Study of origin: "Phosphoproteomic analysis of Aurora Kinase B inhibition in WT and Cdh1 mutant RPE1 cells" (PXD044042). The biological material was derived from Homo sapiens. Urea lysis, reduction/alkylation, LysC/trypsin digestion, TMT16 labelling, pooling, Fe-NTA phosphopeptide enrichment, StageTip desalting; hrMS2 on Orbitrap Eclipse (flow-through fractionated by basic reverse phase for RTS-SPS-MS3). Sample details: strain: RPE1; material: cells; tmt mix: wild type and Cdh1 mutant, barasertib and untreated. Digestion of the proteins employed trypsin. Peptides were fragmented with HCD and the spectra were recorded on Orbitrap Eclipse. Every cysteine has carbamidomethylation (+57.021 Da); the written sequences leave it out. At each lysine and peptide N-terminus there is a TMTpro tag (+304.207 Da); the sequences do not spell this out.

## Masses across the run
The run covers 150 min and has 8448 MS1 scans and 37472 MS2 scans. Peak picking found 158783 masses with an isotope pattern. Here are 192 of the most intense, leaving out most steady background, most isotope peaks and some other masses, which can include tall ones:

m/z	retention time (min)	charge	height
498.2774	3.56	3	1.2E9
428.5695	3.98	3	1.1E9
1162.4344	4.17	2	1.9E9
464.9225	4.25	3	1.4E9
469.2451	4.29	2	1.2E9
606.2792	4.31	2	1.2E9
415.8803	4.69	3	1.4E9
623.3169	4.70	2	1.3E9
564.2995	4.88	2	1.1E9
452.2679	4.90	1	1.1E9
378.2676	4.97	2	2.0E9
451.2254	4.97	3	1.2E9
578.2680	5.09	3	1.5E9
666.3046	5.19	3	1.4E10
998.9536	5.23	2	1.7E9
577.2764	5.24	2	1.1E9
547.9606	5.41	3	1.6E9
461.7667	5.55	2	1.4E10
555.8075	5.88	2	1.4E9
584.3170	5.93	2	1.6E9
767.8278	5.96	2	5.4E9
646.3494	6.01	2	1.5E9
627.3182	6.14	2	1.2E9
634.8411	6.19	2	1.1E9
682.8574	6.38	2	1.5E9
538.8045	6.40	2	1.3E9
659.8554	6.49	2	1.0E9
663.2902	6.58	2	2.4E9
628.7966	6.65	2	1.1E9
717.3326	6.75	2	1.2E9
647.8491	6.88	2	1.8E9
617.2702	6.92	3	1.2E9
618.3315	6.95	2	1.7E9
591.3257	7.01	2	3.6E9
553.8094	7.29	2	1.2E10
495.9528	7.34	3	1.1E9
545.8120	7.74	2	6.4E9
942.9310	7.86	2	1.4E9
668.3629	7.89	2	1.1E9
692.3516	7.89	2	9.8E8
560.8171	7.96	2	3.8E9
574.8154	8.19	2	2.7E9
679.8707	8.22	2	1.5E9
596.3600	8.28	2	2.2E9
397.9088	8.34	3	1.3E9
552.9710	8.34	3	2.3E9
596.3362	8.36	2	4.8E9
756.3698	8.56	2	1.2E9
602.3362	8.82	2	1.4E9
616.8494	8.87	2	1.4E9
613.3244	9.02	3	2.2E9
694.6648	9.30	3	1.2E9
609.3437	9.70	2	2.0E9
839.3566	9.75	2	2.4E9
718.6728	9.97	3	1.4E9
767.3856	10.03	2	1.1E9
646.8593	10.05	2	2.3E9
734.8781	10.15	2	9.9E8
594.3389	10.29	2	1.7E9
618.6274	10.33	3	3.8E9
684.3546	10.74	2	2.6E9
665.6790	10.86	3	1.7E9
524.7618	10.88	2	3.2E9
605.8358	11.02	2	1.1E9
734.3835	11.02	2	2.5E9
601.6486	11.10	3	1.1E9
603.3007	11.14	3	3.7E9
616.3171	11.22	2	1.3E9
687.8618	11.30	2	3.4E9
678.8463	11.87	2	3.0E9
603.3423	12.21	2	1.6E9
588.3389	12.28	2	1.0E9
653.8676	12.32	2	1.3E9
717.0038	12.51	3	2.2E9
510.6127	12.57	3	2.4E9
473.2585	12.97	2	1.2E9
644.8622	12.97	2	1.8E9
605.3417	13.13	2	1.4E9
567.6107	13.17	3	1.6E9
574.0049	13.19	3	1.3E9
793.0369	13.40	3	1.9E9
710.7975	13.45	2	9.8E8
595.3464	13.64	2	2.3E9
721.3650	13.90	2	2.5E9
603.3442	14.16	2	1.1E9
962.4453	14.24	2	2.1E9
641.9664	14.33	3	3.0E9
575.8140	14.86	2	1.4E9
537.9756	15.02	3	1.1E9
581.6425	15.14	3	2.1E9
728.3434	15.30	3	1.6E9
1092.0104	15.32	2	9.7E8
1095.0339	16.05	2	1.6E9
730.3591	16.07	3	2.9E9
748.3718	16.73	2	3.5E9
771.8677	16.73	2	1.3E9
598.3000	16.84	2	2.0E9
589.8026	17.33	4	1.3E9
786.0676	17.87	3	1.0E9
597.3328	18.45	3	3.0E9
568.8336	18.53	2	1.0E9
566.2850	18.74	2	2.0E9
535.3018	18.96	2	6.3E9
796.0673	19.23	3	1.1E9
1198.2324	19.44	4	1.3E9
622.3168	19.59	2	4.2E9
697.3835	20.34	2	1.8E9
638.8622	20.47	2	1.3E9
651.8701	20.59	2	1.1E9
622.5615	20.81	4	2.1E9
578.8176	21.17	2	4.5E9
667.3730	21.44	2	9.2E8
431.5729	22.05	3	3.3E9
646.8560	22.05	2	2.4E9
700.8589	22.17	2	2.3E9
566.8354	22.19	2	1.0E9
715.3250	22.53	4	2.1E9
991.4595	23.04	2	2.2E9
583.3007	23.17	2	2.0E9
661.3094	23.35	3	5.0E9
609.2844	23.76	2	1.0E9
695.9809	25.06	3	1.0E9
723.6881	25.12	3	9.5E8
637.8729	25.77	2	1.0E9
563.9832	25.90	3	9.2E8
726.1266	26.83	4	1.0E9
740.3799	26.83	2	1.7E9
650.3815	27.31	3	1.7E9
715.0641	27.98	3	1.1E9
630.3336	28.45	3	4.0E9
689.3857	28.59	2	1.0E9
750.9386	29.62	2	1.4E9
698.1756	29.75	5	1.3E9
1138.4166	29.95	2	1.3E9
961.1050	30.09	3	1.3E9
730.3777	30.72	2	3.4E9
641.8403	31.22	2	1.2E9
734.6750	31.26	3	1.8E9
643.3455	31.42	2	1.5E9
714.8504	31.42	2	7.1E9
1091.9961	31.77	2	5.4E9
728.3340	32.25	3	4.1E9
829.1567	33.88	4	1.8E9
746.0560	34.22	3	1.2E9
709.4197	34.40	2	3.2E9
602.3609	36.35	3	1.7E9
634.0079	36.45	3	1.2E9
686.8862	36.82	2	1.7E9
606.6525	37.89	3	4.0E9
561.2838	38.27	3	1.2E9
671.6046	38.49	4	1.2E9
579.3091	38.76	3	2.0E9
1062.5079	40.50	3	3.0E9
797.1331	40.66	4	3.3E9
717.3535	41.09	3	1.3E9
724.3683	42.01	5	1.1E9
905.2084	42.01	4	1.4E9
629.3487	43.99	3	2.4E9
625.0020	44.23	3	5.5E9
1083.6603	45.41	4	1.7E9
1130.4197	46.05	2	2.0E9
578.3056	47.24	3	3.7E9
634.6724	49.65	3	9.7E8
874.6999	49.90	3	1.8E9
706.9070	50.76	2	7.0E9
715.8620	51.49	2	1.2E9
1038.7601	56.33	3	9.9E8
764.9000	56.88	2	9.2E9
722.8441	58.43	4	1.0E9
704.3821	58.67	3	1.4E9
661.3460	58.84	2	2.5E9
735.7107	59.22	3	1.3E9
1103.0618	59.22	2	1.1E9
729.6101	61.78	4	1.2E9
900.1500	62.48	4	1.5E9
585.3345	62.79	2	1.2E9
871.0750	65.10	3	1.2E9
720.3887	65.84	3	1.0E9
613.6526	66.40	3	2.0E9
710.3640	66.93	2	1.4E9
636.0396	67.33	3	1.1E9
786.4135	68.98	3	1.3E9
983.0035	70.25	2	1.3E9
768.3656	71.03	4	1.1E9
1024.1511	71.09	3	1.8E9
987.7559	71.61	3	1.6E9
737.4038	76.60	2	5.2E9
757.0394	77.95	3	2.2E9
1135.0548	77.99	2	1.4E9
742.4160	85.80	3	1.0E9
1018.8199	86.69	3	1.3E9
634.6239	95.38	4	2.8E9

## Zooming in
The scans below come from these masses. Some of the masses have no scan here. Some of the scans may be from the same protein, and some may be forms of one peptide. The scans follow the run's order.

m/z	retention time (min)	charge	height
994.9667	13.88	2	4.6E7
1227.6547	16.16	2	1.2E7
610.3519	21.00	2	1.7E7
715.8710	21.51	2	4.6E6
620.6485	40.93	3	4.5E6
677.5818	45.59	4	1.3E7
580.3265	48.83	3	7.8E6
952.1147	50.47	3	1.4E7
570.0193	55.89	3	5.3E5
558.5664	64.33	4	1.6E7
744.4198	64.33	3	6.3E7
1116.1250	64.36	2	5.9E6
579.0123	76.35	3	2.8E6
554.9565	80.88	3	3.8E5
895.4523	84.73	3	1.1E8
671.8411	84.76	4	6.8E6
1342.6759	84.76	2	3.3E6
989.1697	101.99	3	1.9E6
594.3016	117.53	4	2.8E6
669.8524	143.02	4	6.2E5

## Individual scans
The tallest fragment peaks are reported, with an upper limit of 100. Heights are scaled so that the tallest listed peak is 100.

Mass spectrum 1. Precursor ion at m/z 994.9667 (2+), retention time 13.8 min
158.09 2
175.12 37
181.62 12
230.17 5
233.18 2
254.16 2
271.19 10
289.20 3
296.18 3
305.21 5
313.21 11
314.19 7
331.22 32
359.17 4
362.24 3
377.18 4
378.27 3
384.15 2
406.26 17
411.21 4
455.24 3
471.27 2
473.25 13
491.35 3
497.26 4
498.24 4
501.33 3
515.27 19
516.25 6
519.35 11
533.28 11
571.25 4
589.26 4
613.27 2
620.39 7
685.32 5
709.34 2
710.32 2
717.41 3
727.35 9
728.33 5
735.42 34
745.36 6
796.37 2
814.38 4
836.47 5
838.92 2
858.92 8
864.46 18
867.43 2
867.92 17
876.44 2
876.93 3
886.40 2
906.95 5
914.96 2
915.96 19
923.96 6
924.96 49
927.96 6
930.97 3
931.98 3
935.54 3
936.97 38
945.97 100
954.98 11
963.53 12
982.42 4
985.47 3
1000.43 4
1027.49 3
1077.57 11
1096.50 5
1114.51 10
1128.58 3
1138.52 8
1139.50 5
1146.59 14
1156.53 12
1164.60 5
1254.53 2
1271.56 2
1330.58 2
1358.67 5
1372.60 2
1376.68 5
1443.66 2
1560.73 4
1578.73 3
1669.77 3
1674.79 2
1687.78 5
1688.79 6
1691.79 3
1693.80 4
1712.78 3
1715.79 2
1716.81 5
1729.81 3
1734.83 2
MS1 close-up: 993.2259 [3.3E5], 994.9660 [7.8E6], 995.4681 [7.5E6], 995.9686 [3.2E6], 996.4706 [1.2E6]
Proposed sequence: TLTDEVNS(+79.97)PDSDRR
Confidence: 98%
From: SWI/SNF complex subunit SMARCC2 (SMARCC2, Q8TAQ2)
Annotated peaks:
- 158.09: y1-NH3
- 175.12: y1
- 305.21: tag ion
- 313.21: y2-H2O
- 314.19: y2-NH3
- 331.22: y2
- 359.17: int SDR
- 378.27: a1
- 406.26: b1
- 491.35: a2
- 501.33: b2-H2O
- 515.27: y4-H2O
- 516.25: y4-NH3
- 519.35: b2
- 533.28: y4
- 571.25: int PDSDR
- 620.39: b3
- 717.41: b4-H2O
- 727.35: y6-H2O
- 728.33: y6-NH3
- 735.42: b4
- 745.36: y6
- 814.38: y7-H3PO4
- 836.47: a5
- 858.92: b13-H3PO4++
- 864.46: b5
- 935.54: a6
- 945.97: p-H3PO4++
- 963.53: b6
- 1027.49: y9-H3PO4
- 1077.57: b7
- 1146.59: b8-H3PO4
- 1156.53: y10-H3PO4
- 1271.56: y11-H3PO4
- 1358.67: b10-H3PO4
- 1372.60: y12-H3PO4
- 1560.73: b12-H3PO4

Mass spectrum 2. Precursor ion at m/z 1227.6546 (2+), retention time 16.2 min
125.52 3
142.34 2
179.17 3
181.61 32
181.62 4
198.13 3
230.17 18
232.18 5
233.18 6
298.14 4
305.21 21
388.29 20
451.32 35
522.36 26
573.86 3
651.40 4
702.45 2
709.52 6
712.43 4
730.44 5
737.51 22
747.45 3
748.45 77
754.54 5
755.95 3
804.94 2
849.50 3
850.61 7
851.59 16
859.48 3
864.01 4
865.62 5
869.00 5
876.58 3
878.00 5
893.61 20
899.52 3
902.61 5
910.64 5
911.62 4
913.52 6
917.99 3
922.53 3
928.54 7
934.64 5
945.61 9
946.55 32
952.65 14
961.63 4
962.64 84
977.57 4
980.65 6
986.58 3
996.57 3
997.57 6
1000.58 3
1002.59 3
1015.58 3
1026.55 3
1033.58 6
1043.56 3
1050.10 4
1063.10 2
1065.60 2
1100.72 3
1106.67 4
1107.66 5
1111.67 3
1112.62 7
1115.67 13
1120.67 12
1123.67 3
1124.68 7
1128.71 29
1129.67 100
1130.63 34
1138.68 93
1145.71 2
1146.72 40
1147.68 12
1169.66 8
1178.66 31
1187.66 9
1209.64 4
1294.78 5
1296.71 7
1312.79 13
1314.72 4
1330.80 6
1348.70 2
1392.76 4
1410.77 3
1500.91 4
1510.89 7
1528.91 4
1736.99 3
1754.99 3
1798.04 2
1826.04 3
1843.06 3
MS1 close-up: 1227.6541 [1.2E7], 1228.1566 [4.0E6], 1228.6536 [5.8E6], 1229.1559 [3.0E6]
Proposed sequence: KRS(+79.97)PS(+79.97)PSPTPEAK
Confidence: 45%
Next best: KRSPS(+79.97)PS(+79.97)PTPEAK (30%); KRS(+79.97)PSPS(+79.97)PTPEAK (20%)
From: SWI/SNF complex subunit SMARCC2 (SMARCC2, Q8TAQ2)
Annotated peaks for the leading candidate:
- 298.14: int PEA
- 305.21: tag ion
- 451.32: y1
- 522.36: y2
- 651.40: y3
- 709.52: a1
- 730.44: y4-H2O
- 737.51: b1
- 748.45: y4
- 804.94: b9-H3PO4++
- 849.50: y5
- 865.62: a2
- 876.58: b2-NH3
- 893.61: b2
- 917.99: b11-H3PO4++
- 928.54: y6-H2O
- 946.55: y6
- 962.64: b3-H3PO4
- 1015.58: y7-H2O
- 1033.58: y7
- 1112.62: y8-H2O
- 1130.63: y8
- 1178.66: p-H3PO4++
- 1296.71: y10-H3PO4
- 1410.77: b7-H3PO4

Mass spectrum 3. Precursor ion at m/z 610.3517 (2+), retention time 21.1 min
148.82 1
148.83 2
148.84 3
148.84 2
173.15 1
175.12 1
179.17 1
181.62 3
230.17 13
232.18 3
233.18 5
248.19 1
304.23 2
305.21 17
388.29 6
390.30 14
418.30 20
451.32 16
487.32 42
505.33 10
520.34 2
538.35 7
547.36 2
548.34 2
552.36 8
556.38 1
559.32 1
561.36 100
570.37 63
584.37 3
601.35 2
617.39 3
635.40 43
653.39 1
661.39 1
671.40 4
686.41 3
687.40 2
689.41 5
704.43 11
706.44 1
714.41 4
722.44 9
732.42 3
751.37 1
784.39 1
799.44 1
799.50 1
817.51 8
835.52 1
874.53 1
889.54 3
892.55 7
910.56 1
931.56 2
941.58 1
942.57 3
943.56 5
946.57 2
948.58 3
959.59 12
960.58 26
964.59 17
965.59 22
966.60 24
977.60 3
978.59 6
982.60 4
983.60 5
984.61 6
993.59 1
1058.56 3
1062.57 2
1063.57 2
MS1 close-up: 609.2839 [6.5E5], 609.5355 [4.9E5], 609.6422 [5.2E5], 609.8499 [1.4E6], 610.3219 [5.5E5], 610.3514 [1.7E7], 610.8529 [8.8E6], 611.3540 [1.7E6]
Proposed sequence: LQDAEIAR
Confidence: 30%
Next best: another sequence or form (70%)
From: Protein S100-A6 (S100A6, P06703), if the peptide is right
Annotated peaks:
- 175.12: y1
- 305.21: tag ion
- 390.30: a1
- 418.30: b1
- 559.32: y5
- 601.35: p-H2O++
- 661.39: b3
- 704.43: a4
- 714.41: b4-H2O
- 732.42: b4
- 784.39: y7-H2O

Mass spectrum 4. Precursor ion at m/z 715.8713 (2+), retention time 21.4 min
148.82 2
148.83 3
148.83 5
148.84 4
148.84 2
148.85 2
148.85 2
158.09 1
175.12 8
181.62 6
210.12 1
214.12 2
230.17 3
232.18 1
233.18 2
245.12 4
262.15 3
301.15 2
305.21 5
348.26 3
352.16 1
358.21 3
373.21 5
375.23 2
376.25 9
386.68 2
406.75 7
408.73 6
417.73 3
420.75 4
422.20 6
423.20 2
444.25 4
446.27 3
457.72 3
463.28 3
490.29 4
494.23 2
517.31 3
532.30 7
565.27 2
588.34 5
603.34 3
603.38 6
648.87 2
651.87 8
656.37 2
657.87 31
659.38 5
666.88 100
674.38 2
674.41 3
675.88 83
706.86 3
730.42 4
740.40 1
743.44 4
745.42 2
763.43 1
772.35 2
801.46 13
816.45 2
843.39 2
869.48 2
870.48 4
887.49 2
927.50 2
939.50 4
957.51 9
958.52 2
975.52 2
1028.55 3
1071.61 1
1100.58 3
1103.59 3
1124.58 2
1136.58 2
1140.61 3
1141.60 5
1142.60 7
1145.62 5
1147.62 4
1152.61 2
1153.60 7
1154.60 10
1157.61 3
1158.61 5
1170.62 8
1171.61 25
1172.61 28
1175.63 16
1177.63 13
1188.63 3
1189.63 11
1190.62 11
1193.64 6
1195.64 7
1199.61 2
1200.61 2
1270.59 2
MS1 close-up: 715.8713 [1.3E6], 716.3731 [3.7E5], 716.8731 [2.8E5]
Proposed sequence: ASS(+79.97)AAAAAALSR
Confidence: 99%
From: E3 ubiquitin-protein ligase RNF169 (RNF169, Q8NCN4)
Annotated peaks:
- 158.09: y1-NH3
- 175.12: y1
- 214.12: int AAA
- 245.12: y2-NH3
- 262.15: y2
- 305.21: tag ion
- 348.26: a1
- 358.21: y3-NH3
- 375.23: y3
- 376.25: b1
- 446.27: y4
- 463.28: b2
- 517.31: y5
- 532.30: b3-H3PO4
- 588.34: y6
- 603.34: b4-H3PO4
- 659.38: y7
- 666.88: p-H3PO4++
- 674.38: b5-H3PO4
- 706.86: p-H2O++
- 730.42: y8
- 745.42: b6-H3PO4
- 772.35: b5
- 801.46: y9
- 816.45: b7-H3PO4
- 843.39: b6
- 870.48: y10-H3PO4
- 887.49: b8-H3PO4
- 957.51: y11-H3PO4
- 958.52: b9-H3PO4
- 1071.61: b10-H3PO4

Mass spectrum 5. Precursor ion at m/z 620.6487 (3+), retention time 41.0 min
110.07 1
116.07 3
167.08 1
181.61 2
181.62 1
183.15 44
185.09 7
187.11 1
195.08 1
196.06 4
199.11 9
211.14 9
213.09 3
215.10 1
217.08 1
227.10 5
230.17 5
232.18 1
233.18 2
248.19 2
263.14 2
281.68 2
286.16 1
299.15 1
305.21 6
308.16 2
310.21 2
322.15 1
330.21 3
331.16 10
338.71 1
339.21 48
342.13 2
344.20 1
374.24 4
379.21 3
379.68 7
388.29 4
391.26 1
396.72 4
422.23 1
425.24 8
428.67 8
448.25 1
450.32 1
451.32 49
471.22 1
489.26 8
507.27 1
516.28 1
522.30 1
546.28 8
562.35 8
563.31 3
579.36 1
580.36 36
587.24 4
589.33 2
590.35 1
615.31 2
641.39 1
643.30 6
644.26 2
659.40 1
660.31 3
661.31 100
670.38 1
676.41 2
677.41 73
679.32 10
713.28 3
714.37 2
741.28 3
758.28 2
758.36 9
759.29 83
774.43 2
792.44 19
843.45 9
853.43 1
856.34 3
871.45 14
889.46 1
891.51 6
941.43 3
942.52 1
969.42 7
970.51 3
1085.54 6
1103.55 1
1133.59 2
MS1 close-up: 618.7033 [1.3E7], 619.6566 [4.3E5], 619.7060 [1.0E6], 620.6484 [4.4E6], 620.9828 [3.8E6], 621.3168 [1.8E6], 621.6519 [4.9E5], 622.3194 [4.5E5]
Proposed sequence: S(+79.97)DGDPIVDPEK
Confidence: 99%
From: SWI/SNF complex subunit SMARCC2 (SMARCC2, Q8TAQ2)
Annotated peaks:
- 183.15: int PI-CO
- 185.09: int DP-CO
- 187.11: int VD-CO
- 199.11: int PE-CO
- 211.14: int PI
- 213.09: int DP
- 215.10: int VD
- 227.10: int PE
- 281.68: y2-H2O++
- 305.21: tag ion
- 310.21: int PIV
- 330.21: y3-H2O++
- 339.21: y3++
- 342.13: int DPE
- 396.72: y4++
- 425.24: y9+++
- 451.32: y1
- 489.26: b2-H3PO4
- 546.28: b3-H3PO4
- 562.35: y2-H2O
- 580.36: y2
- 587.24: b2
- 644.26: b3
- 659.40: y3-H2O
- 661.31: b4-H3PO4
- 677.41: y3
- 741.28: b4-H2O
- 758.36: b5-H3PO4
- 759.29: b4
- 774.43: y4-H2O
- 792.44: y4
- 856.34: b5
- 871.45: b6-H3PO4
- 891.51: y5
- 941.43: a6
- 969.42: b6
- 970.51: b7-H3PO4
- 1085.54: b8-H3PO4

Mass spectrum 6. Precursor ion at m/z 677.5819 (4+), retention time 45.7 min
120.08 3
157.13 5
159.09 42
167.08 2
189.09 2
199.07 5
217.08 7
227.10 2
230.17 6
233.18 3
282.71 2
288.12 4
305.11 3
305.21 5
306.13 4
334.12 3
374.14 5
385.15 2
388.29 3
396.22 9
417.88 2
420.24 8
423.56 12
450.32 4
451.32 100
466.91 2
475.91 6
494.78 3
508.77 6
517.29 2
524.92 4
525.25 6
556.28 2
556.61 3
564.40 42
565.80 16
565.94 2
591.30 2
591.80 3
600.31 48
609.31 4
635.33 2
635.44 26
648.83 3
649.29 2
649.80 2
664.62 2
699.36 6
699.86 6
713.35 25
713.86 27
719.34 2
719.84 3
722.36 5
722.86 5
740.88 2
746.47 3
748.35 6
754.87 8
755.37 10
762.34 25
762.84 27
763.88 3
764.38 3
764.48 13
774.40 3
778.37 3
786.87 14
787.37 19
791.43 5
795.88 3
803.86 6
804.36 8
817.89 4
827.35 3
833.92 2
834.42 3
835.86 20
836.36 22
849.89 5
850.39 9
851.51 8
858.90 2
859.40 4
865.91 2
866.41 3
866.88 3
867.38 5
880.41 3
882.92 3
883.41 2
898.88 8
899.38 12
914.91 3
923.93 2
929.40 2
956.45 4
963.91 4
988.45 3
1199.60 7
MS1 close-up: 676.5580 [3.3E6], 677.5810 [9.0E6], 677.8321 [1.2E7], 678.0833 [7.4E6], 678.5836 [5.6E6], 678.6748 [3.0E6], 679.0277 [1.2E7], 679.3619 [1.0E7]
Proposed sequence: DNTRPGANS(+79.97)PEM(+15.99)WSEAIK
Confidence: 99%
From: ATP-dependent RNA helicase DDX1 (DDX1, Q92499)
Annotated peaks:
- 159.09: immonium W
- 189.09: int SE-CO
- 199.07: int SE-H2O
- 217.08: int SE
- 227.10: int PE
- 282.71: y2++
- 288.12: int SEA
- 305.21: tag ion
- 306.13: int M(+15.99)W-CO
- 334.12: int M(+15.99)W
- 374.14: int PEM(+15.99)
- 396.22: b4++
- 420.24: b1
- 451.32: y1
- 508.77: b7++
- 564.40: y2
- 565.80: b8++
- 600.31: b9-H3PO4++
- 635.33: b3
- 635.44: y3
- 648.83: b10-H3PO4++
- 649.29: b9++
- 649.80: b9++ 13C
- 713.35: b11-H3PO4++
- 713.86: b11-H3PO4++ 13C
- 746.47: y4-H2O
- 762.34: b11++
- 762.84: b11++ 13C
- 764.48: y4
- 774.40: b4-NH3
- 786.87: b12-H3PO4++
- 787.37: b12-H3PO4++ 13C
- 791.43: b4
- 827.35: b12-NH3++
- 835.86: b12++
- 836.36: b12++ 13C
- 851.51: y5
- 963.91: b14-NH3++
- 1199.60: b9-H3PO4

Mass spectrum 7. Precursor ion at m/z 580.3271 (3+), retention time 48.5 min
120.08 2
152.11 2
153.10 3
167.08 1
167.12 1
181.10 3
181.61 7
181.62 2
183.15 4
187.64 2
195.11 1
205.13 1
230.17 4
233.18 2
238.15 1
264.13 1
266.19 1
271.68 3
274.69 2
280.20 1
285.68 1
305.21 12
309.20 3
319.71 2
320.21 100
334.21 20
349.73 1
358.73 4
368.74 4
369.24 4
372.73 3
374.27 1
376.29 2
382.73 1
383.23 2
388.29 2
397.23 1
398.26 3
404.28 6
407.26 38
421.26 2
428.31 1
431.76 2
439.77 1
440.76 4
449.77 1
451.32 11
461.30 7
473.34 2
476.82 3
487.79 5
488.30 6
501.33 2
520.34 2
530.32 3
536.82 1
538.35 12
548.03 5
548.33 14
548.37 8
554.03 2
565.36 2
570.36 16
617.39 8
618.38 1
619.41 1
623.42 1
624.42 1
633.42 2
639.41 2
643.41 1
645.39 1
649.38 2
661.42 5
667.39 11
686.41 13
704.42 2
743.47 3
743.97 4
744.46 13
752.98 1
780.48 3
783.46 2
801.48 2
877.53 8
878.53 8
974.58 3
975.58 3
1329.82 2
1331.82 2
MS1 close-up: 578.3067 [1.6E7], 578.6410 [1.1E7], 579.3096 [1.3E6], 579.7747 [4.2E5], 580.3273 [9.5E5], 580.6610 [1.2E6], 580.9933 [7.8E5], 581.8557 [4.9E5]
Proposed sequence: no confident match

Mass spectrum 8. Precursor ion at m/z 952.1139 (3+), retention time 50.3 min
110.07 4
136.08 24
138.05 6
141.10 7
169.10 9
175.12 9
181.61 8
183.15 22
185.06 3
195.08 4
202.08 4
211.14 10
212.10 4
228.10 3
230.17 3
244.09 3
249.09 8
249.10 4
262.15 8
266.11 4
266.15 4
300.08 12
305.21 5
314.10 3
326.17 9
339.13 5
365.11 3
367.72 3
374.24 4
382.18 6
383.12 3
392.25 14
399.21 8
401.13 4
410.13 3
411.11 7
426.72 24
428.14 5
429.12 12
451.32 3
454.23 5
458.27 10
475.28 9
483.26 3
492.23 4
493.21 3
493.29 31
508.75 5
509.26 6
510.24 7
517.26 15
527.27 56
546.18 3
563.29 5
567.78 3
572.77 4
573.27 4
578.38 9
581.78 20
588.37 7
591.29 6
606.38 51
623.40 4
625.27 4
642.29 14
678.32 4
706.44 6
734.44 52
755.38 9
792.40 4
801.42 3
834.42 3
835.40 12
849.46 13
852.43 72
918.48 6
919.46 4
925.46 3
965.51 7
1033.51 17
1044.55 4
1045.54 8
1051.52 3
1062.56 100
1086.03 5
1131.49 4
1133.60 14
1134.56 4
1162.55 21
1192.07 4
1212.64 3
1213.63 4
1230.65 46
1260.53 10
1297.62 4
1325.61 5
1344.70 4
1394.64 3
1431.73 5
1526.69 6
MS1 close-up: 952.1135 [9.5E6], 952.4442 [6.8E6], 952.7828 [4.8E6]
Proposed sequence: STLQDS(+79.97)DEYSNPAPLPLDQHSR
Confidence: 99%
From: Leupaxin (LPXN, O60711)
Annotated peaks:
- 110.07: immonium H
- 136.08: immonium Y
- 141.10: int PA-CO
- 169.10: int PA
- 175.12: y1
- 183.15: int PL-CO
- 202.08: int SN
- 211.14: int PL
- 212.10: int NP
- 244.09: int QD
- 262.15: y2
- 266.15: int PAP
- 305.21: tag ion
- 326.17: int PLD
- 382.18: y3-NH3
- 392.25: b1
- 399.21: y3
- 426.72: y7++
- 454.23: int PLDQ
- 475.28: b2-H2O
- 483.26: y8++
- 493.29: b2
- 509.26: y4-H2O
- 510.24: y4-NH3
- 527.27: y4
- 578.38: a3
- 588.37: b3-H2O
- 591.29: int PLDQH
- 606.38: b3
- 625.27: y5-NH3
- 642.29: y5
- 678.32: int PLDQHS
- 706.44: a4
- 734.44: b4
- 755.38: y6
- 834.42: y7-H2O
- 835.40: y7-NH3
- 849.46: b5
- 852.43: y7
- 918.48: b6-H3PO4
- 965.51: y8
- 1033.51: b7-H3PO4
- 1044.55: y9-H2O
- 1045.54: y9-NH3
- 1062.56: y9
- 1131.49: b7
- 1133.60: y10
- 1162.55: b8-H3PO4
- 1212.64: y11-H2O
- 1213.63: y11-NH3
- 1230.65: y11
- 1260.53: b8
- 1325.61: b9-H3PO4
- 1344.70: y12
- 1431.73: y13
- 1526.69: b11-H3PO4

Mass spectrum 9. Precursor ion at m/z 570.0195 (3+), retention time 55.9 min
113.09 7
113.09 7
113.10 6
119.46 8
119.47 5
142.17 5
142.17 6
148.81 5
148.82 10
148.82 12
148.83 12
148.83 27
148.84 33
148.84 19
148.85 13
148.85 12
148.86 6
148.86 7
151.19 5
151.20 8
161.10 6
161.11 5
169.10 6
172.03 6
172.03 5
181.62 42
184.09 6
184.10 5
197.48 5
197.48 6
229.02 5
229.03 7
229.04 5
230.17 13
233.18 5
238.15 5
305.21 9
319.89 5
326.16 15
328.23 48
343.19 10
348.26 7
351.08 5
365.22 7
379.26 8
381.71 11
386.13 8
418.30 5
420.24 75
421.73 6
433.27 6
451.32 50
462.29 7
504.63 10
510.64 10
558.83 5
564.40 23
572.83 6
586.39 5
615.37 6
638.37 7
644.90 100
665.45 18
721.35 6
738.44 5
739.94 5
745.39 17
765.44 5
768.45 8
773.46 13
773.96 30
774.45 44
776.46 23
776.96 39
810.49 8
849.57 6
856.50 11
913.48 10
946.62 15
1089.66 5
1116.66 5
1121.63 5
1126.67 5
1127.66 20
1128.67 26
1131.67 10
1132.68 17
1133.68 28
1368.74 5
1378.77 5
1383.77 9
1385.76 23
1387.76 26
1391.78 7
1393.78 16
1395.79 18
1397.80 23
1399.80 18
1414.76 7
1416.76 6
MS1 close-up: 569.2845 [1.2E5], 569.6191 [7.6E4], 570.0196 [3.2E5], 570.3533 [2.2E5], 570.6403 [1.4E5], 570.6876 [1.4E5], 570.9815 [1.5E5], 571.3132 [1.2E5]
Proposed sequence: DWRPAITIK
Confidence: 99%
From: SUMO-conjugating enzyme UBC9 (UBE2I, P63279)
Annotated peaks:
- 305.21: tag ion
- 381.71: b3++
- 420.24: b1
- 421.73: b4-NH3++
- 451.32: y1
- 564.40: y2
- 572.83: b7++
- 644.90: y8++
- 665.45: y3
- 745.39: b3-NH3
- 849.57: y5
- 913.48: b5-NH3
- 946.62: y6

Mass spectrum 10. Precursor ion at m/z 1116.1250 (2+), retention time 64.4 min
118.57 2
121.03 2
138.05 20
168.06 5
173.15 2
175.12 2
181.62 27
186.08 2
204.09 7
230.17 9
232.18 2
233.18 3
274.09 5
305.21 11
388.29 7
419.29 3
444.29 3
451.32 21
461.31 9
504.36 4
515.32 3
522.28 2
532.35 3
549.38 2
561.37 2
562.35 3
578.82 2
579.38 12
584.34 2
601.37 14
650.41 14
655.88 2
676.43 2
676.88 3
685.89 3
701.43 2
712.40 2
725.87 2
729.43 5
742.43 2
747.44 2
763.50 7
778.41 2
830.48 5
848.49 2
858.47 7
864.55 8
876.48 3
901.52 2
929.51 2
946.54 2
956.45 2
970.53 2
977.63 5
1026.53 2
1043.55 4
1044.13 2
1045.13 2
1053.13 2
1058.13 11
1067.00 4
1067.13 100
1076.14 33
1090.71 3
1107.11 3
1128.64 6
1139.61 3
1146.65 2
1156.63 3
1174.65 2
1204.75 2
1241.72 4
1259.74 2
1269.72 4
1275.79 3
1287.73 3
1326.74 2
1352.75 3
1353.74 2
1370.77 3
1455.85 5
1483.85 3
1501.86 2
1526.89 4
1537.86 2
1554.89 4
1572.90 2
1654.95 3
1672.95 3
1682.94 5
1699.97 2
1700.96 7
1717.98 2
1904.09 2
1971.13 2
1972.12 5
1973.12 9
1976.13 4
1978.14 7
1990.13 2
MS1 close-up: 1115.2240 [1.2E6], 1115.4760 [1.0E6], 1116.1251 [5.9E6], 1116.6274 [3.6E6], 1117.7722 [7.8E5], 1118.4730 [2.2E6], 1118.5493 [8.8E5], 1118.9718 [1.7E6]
Proposed sequence: RAS(+79.97)QEANLLTLAQK
Confidence: 99%
From: Mitotic deacetylase-associated SANT domain protein (MIDEAS, Q6PJG2)
Annotated peaks:
- 305.21: tag ion
- 451.32: y1
- 461.31: b1
- 504.36: a2
- 515.32: b2-NH3
- 522.28: b7-H3PO4++
- 532.35: b2
- 561.37: y2-H2O
- 562.35: y2-NH3
- 578.82: b8-H3PO4++
- 579.38: y2
- 601.37: b3-H3PO4
- 650.41: y3
- 685.89: b10-H3PO4++
- 725.87: b10-H2O++
- 729.43: b4-H3PO4
- 742.43: b11-H3PO4++
- 763.50: y4
- 858.47: b5-H3PO4
- 864.55: y5
- 929.51: b6-H3PO4
- 956.45: b5
- 977.63: y6
- 1043.55: b7-H3PO4
- 1067.13: p-H3PO4++
- 1090.71: y7
- 1107.11: p-H2O++
- 1156.63: b8-H3PO4
- 1204.75: y8
- 1269.72: b9-H3PO4
- 1275.79: y9
- 1370.77: b10-H3PO4
- 1483.85: b11-H3PO4
- 1554.89: b12-H3PO4
- 1672.95: y13-H3PO4
- 1682.94: b13-H3PO4

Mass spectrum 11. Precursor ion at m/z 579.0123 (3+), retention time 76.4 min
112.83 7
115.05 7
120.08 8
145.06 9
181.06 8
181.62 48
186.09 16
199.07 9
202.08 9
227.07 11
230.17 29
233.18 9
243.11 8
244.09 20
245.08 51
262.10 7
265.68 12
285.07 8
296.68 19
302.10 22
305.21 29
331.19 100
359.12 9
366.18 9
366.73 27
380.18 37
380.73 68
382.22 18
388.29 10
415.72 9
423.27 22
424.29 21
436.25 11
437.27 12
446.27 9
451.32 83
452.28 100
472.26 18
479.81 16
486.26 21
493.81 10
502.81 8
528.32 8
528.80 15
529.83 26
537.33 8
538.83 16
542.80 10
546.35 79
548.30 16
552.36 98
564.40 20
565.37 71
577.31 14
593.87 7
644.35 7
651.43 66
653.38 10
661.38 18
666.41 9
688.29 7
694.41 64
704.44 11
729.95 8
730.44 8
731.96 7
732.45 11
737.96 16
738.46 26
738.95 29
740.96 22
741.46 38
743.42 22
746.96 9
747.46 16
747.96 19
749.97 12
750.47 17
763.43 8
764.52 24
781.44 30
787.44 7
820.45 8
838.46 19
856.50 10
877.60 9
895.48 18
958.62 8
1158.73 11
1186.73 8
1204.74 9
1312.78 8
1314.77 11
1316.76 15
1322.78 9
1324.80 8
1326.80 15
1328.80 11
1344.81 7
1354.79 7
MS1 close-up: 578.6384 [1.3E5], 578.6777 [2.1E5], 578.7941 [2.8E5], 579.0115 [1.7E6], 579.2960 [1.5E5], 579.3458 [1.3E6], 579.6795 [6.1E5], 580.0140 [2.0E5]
Proposed sequence: MRS(+79.97)VLISLK
Confidence: 99%
From: Clathrin light chain A (CLTA, P09496)
Annotated peaks:
- 296.68: b2++
- 305.21: tag ion
- 331.19: b3-H3PO4++
- 380.18: b3++
- 380.73: b4-H3PO4++
- 436.25: b1
- 437.27: b5-H3PO4++
- 451.32: y1
- 486.26: b5++
- 493.81: b6-H3PO4++
- 537.33: b7-H3PO4++
- 542.80: b6++
- 546.35: p-H3PO4+++
- 564.40: y2
- 577.31: b7-H2O++
- 593.87: b8-H3PO4++
- 651.43: y3
- 661.38: b3-H3PO4
- 764.52: y4
- 877.60: y5
- 1186.73: b8-H3PO4

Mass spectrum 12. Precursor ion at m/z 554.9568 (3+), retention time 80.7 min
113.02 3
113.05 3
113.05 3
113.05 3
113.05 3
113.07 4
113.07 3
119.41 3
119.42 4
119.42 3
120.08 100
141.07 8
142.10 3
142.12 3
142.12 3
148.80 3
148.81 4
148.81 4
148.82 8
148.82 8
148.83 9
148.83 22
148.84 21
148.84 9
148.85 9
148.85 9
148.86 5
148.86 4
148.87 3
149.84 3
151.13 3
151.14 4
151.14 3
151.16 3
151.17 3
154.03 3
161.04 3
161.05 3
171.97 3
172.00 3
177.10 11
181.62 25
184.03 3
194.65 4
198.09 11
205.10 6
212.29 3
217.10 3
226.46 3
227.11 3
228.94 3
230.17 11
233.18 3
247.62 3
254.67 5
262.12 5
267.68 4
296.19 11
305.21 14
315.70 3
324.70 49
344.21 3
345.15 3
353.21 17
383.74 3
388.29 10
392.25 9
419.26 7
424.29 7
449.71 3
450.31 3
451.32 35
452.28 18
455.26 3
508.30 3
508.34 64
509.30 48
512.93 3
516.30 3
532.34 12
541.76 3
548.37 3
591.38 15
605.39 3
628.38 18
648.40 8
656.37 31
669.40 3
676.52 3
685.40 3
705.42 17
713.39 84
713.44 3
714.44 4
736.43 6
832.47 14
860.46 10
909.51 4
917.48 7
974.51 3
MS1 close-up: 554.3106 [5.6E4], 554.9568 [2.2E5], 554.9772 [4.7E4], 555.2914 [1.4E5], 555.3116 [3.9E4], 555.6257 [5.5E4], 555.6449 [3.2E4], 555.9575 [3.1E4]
Proposed sequence: FGFGFGGT(+79.97)GK
Confidence: 99%
From: ATP-dependent RNA helicase DDX1 (DDX1, Q92499)
Annotated peaks:
- 120.08: immonium F
- 177.10: int GF-CO
- 205.10: int GF
- 254.67: y2++
- 262.12: int GFG
- 296.19: y3-H3PO4++
- 305.21: tag ion
- 324.70: y4-H3PO4++
- 353.21: y5-H3PO4++
- 424.29: a1
- 451.32: y1
- 452.28: b1
- 455.26: y7-H3PO4++
- 508.34: y2
- 509.30: b2
- 591.38: y3-H3PO4
- 628.38: a3
- 648.40: y4-H3PO4
- 656.37: b3
- 685.40: a4
- 705.42: y5-H3PO4
- 713.39: b4
- 832.47: a5
- 860.46: b5
- 909.51: y7-H3PO4
- 917.48: b6
- 974.51: b7

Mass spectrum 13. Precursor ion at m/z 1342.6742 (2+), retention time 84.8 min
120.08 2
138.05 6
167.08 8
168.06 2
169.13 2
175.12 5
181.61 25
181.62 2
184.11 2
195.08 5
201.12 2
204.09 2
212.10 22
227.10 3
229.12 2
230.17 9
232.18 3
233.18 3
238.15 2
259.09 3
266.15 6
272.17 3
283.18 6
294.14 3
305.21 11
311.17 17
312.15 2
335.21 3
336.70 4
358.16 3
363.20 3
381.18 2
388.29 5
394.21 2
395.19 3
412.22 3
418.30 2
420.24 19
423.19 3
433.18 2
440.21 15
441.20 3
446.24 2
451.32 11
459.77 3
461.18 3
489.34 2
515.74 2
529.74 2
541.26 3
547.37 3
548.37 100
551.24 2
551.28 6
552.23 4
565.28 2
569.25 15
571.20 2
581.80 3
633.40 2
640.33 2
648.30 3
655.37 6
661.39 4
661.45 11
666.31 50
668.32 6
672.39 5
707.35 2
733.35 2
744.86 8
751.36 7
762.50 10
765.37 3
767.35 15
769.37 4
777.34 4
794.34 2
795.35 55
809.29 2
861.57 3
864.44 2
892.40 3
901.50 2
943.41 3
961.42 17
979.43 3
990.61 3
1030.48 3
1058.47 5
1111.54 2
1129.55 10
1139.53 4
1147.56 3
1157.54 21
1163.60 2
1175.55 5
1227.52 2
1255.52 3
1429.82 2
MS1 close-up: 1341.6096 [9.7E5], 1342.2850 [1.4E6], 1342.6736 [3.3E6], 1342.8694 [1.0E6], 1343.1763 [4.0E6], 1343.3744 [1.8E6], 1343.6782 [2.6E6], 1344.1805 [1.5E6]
Proposed sequence: DMDEPS(+79.97)PVPNVEEVTLPK
Confidence: 99%
From: SWI/SNF complex subunit SMARCC2 (SMARCC2, Q8TAQ2)
Annotated peaks:
- 184.11: int PN-CO
- 201.12: int VT
- 212.10: int PN
- 227.10: int EP
- 229.12: int VE
- 259.09: int EE
- 305.21: tag ion
- 311.17: int VPN
- 358.16: int VEE
- 420.24: b1
- 440.21: int PNVE
- 451.32: y1
- 461.18: int PS(+79.97)PV
- 548.37: y2
- 551.28: b2
- 569.25: int PNVEE
- 648.30: b3-H2O
- 661.45: y3
- 666.31: b3
- 668.32: int PNVEEV
- 762.50: y4
- 767.35: a4
- 777.34: b4-H2O
- 795.35: b4
- 861.57: y5
- 892.40: b5
- 961.42: b6-H3PO4
- 990.61: y6
- 1058.47: b7-H3PO4
- 1157.54: b8-H3PO4
- 1227.52: a8
- 1255.52: b8
- 1429.82: y10

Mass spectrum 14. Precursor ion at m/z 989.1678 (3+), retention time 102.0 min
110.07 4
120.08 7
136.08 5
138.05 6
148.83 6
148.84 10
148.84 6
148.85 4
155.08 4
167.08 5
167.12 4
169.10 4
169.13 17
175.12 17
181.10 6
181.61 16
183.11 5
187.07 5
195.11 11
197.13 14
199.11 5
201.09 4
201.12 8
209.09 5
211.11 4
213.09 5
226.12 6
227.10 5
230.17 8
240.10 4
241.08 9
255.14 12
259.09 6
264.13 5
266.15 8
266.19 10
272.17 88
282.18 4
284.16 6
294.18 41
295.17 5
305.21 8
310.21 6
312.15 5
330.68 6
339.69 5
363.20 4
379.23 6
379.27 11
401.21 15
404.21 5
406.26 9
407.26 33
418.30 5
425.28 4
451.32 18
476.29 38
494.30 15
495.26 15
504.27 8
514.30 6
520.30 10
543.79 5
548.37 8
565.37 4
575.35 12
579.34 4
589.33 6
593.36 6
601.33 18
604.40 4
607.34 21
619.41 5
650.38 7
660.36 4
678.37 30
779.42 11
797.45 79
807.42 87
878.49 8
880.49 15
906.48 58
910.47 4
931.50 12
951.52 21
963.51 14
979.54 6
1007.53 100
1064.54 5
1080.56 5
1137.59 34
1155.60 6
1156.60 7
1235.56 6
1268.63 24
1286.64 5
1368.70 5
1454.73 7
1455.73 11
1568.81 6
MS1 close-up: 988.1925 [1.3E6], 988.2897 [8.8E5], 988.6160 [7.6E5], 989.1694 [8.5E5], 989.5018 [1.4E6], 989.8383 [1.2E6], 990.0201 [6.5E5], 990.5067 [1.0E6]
Proposed sequence: TNSAEVTPPVLSVMGEAT(+79.97)PVSIEPR
Confidence: 99%
From: Mitotic deacetylase-associated SANT domain protein (MIDEAS, Q6PJG2)
Annotated peaks:
- 167.12: int PP-CO
- 169.13: int PV-CO
- 175.12: y1
- 181.10: int TP-H2O
- 183.11: int VT-H2O
- 187.07: int GE
- 195.11: int PP
- 197.13: int PV
- 199.11: int TP
- 201.09: int AE
- 201.12: int VT
- 209.09: int EP-H2O
- 227.10: int EP
- 255.14: y2-NH3
- 266.15: int PVS-H2O
- 272.17: y2
- 284.16: int PVS
- 294.18: int PPV
- 305.21: tag ion
- 310.21: int PVL
- 401.21: y3
- 406.26: b1
- 407.26: int PPVL
- 494.30: int PPVLS
- 514.30: y4
- 520.30: b2
- 579.34: a3
- 589.33: b3-H2O
- 593.36: int PPVLSV
- 601.33: y5
- 607.34: b3
- 650.38: a4
- 660.36: b4-H2O
- 678.37: b4
- 779.42: a5
- 797.45: y7
- 807.42: b5
- 878.49: a6
- 880.49: y8-H3PO4
- 906.48: b6
- 951.52: y9-H3PO4
- 979.54: a7
- 1007.53: b7
- 1080.56: y10-H3PO4
- 1137.59: y11-H3PO4
- 1235.56: y11
- 1268.63: y12-H3PO4
- 1454.73: y14-H3PO4
- 1455.73: y14-H3PO4 13C

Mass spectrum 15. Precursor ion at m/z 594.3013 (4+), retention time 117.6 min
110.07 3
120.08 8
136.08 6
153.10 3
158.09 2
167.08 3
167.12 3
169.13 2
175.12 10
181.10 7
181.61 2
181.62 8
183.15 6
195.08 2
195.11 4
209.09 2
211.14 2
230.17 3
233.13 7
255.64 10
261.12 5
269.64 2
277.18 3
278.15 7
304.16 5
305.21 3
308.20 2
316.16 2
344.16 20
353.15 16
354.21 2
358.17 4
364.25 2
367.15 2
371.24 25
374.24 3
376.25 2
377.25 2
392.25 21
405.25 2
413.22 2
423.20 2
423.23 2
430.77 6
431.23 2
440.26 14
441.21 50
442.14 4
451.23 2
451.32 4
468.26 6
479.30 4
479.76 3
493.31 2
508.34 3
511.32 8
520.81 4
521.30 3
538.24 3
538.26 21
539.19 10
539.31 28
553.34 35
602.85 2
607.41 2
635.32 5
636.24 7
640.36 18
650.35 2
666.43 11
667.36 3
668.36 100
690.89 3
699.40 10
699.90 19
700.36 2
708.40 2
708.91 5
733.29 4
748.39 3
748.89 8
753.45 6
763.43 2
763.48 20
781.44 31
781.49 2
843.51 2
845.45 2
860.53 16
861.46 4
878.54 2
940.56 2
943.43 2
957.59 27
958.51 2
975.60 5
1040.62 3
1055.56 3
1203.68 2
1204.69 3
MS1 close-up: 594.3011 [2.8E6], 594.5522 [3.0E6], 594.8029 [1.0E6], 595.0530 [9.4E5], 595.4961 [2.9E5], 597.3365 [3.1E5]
Proposed sequence: SFELPPYT(+79.97)PPPILS(+79.97)PVR
Confidence: 75%
Next best: SFELPPY(+79.97)TPPPILS(+79.97)PVR (25%)
From: Mitotic deacetylase-associated SANT domain protein (MIDEAS, Q6PJG2)
Annotated peaks for the leading candidate:
- 120.08: immonium F
- 136.08: immonium Y
- 158.09: y1-NH3
- 167.12: int PP-CO
- 175.12: y1
- 183.15: int LP-CO
- 195.11: int PP
- 211.14: int LP
- 233.13: int PY-CO
- 261.12: int PY
- 277.18: y5-H3PO4++
- 305.21: tag ion
- 308.20: int LPP
- 354.21: y3-NH3
- 358.17: int PPY
- 364.25: a1
- 371.24: y3
- 392.25: b1
- 405.25: int PPPI
- 430.77: y8-H3PO4++
- 431.23: y7++
- 440.26: y4-H3PO4
- 442.14: int PYT(+79.97)
- 479.30: y9-H3PO4++
- 479.76: y8++
- 511.32: a2
- 521.30: b2-H2O
- 538.24: y4
- 539.19: int PPYT(+79.97)
- 539.31: b2
- 553.34: y5-H3PO4
- 636.24: int PPYT(+79.97)P
- 640.36: a3
- 650.35: b3-H2O
- 666.43: y6-H3PO4
- 668.36: b3
- 733.29: int PPYT(+79.97)PP
- 748.39: y13-H3PO4++
- 753.45: a4
- 763.43: b4-H2O
- 763.48: y7-H3PO4
- 781.44: b4
- 860.53: y8-H3PO4
- 861.46: y7
- 957.59: y9-H3PO4
- 958.51: y8
- 1055.56: y9

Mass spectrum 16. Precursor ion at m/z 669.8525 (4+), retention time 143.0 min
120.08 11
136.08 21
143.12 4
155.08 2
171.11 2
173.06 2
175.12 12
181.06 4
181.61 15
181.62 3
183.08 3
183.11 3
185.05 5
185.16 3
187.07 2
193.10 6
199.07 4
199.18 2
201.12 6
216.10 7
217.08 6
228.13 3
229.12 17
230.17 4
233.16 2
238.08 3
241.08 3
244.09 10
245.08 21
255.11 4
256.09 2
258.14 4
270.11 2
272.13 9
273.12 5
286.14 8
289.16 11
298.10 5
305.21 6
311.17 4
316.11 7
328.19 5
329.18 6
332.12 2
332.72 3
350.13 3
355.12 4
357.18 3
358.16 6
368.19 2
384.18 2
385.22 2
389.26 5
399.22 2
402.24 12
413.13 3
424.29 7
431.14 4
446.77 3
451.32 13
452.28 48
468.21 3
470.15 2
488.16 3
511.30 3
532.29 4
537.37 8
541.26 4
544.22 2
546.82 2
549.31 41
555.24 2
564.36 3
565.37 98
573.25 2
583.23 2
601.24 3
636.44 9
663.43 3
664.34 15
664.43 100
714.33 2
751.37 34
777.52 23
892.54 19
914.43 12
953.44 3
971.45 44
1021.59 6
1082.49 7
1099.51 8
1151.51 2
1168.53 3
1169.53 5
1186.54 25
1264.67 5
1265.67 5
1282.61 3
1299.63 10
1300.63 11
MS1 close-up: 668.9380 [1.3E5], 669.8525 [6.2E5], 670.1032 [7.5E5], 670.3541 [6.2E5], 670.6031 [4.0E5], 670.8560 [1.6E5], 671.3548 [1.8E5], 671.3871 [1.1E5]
Proposed sequence: FLVLDEADGLLSQGYSDFINR
Confidence: 99%
From: ATP-dependent RNA helicase DDX1 (DDX1, Q92499)
Annotated peaks:
- 120.08: immonium F
- 136.08: immonium Y
- 143.12: int GL-CO
- 171.11: int GL
- 173.06: int DG
- 175.12: y1
- 183.11: int LS-H2O
- 187.07: int AD
- 201.12: int LS
- 216.10: int SQ
- 217.08: int DE-CO
- 228.13: int IN
- 229.12: int LD
- 244.09: int ADG
- 245.08: int DE
- 255.11: int SQG-H2O
- 272.13: y2-NH3
- 273.12: int SQG
- 286.14: int DGL
- 289.16: y2
- 298.10: int DEA-H2O
- 305.21: tag ion
- 311.17: int LSQ-H2O
- 316.11: int DEA
- 328.19: int VLD
- 329.18: int LSQ
- 332.12: int SDF-H2O
- 350.13: int SDF
- 357.18: int ADGL
- 358.16: int LDE
- 385.22: y3-NH3
- 399.22: int DGLL
- 402.24: y3
- 424.29: a1
- 431.14: int DEAD
- 452.28: b1
- 532.29: y4-NH3
- 537.37: a2
- 541.26: y9-H2O++
- 549.31: y4
- 565.37: b2
- 636.44: a3
- 664.34: y5
- 664.43: b3
- 751.37: y6
- 777.52: b4
- 892.54: b5
- 914.43: y7
- 953.44: y8-H2O
- 971.45: y8
- 1021.59: b6
- 1082.49: y9-NH3
- 1099.51: y9
- 1168.53: y10-H2O
- 1169.53: y10-NH3
- 1186.54: y10
- 1264.67: b9
- 1265.67: b9 13C
- 1282.61: y11-NH3
- 1299.63: y11
- 1300.63: y11 13C

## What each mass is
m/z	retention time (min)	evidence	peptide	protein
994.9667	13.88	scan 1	TLTDEVNS(+79.97)PDSDRR	SMARCC2
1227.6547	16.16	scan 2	KRS(+79.97)PS(+79.97)PSPTPEAK (site uncertain)	SMARCC2
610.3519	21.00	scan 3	LQDAEIAR (only a guess)	S100A6, if the peptide is right
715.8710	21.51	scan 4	ASS(+79.97)AAAAAALSR	RNF169
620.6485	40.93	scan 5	S(+79.97)DGDPIVDPEK	SMARCC2
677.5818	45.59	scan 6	DNTRPGANS(+79.97)PEM(+15.99)WSEAIK	DDX1
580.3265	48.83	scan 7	unknown	-
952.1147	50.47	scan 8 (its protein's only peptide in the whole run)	STLQDS(+79.97)DEYSNPAPLPLDQHSR	LPXN (rests on one peptide)
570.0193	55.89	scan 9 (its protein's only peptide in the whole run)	DWRPAITIK	UBE2I (rests on one peptide)
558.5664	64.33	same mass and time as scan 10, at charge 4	RAS(+79.97)QEANLLTLAQK	MIDEAS
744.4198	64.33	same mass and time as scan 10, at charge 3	RAS(+79.97)QEANLLTLAQK	MIDEAS
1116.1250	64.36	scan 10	RAS(+79.97)QEANLLTLAQK	MIDEAS
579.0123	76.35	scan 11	MRS(+79.97)VLISLK	CLTA
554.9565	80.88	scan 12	FGFGFGGT(+79.97)GK	DDX1
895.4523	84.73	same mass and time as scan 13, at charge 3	DMDEPS(+79.97)PVPNVEEVTLPK	SMARCC2
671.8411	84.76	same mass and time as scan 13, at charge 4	DMDEPS(+79.97)PVPNVEEVTLPK	SMARCC2
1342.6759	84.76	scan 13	DMDEPS(+79.97)PVPNVEEVTLPK	SMARCC2
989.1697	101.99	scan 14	TNSAEVTPPVLSVMGEAT(+79.97)PVSIEPR	MIDEAS
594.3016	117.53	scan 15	SFELPPYT(+79.97)PPPILS(+79.97)PVR (site uncertain)	MIDEAS
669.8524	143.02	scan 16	FLVLDEADGLLSQGYSDFINR	DDX1

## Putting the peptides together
- Scans 1, 2, 5 and 13: 4 peptides of SWI/SNF complex subunit SMARCC2 (SMARCC2, Q8TAQ2). These scans cover residues 276-289, 300-312, 342-359 and 813-823 of its 1214 residues.
- Scans 6, 12 and 16: 3 peptides of ATP-dependent RNA helicase DDX1 (DDX1, Q92499). These scans cover residues 163-172, 366-386 and 473-490 of its 740 residues.
- Scans 10, 14 and 15: 3 peptides of Mitotic deacetylase-associated SANT domain protein (MIDEAS, Q6PJG2). These scans cover residues 459-472, 648-664 and 698-722 of its 1045 residues.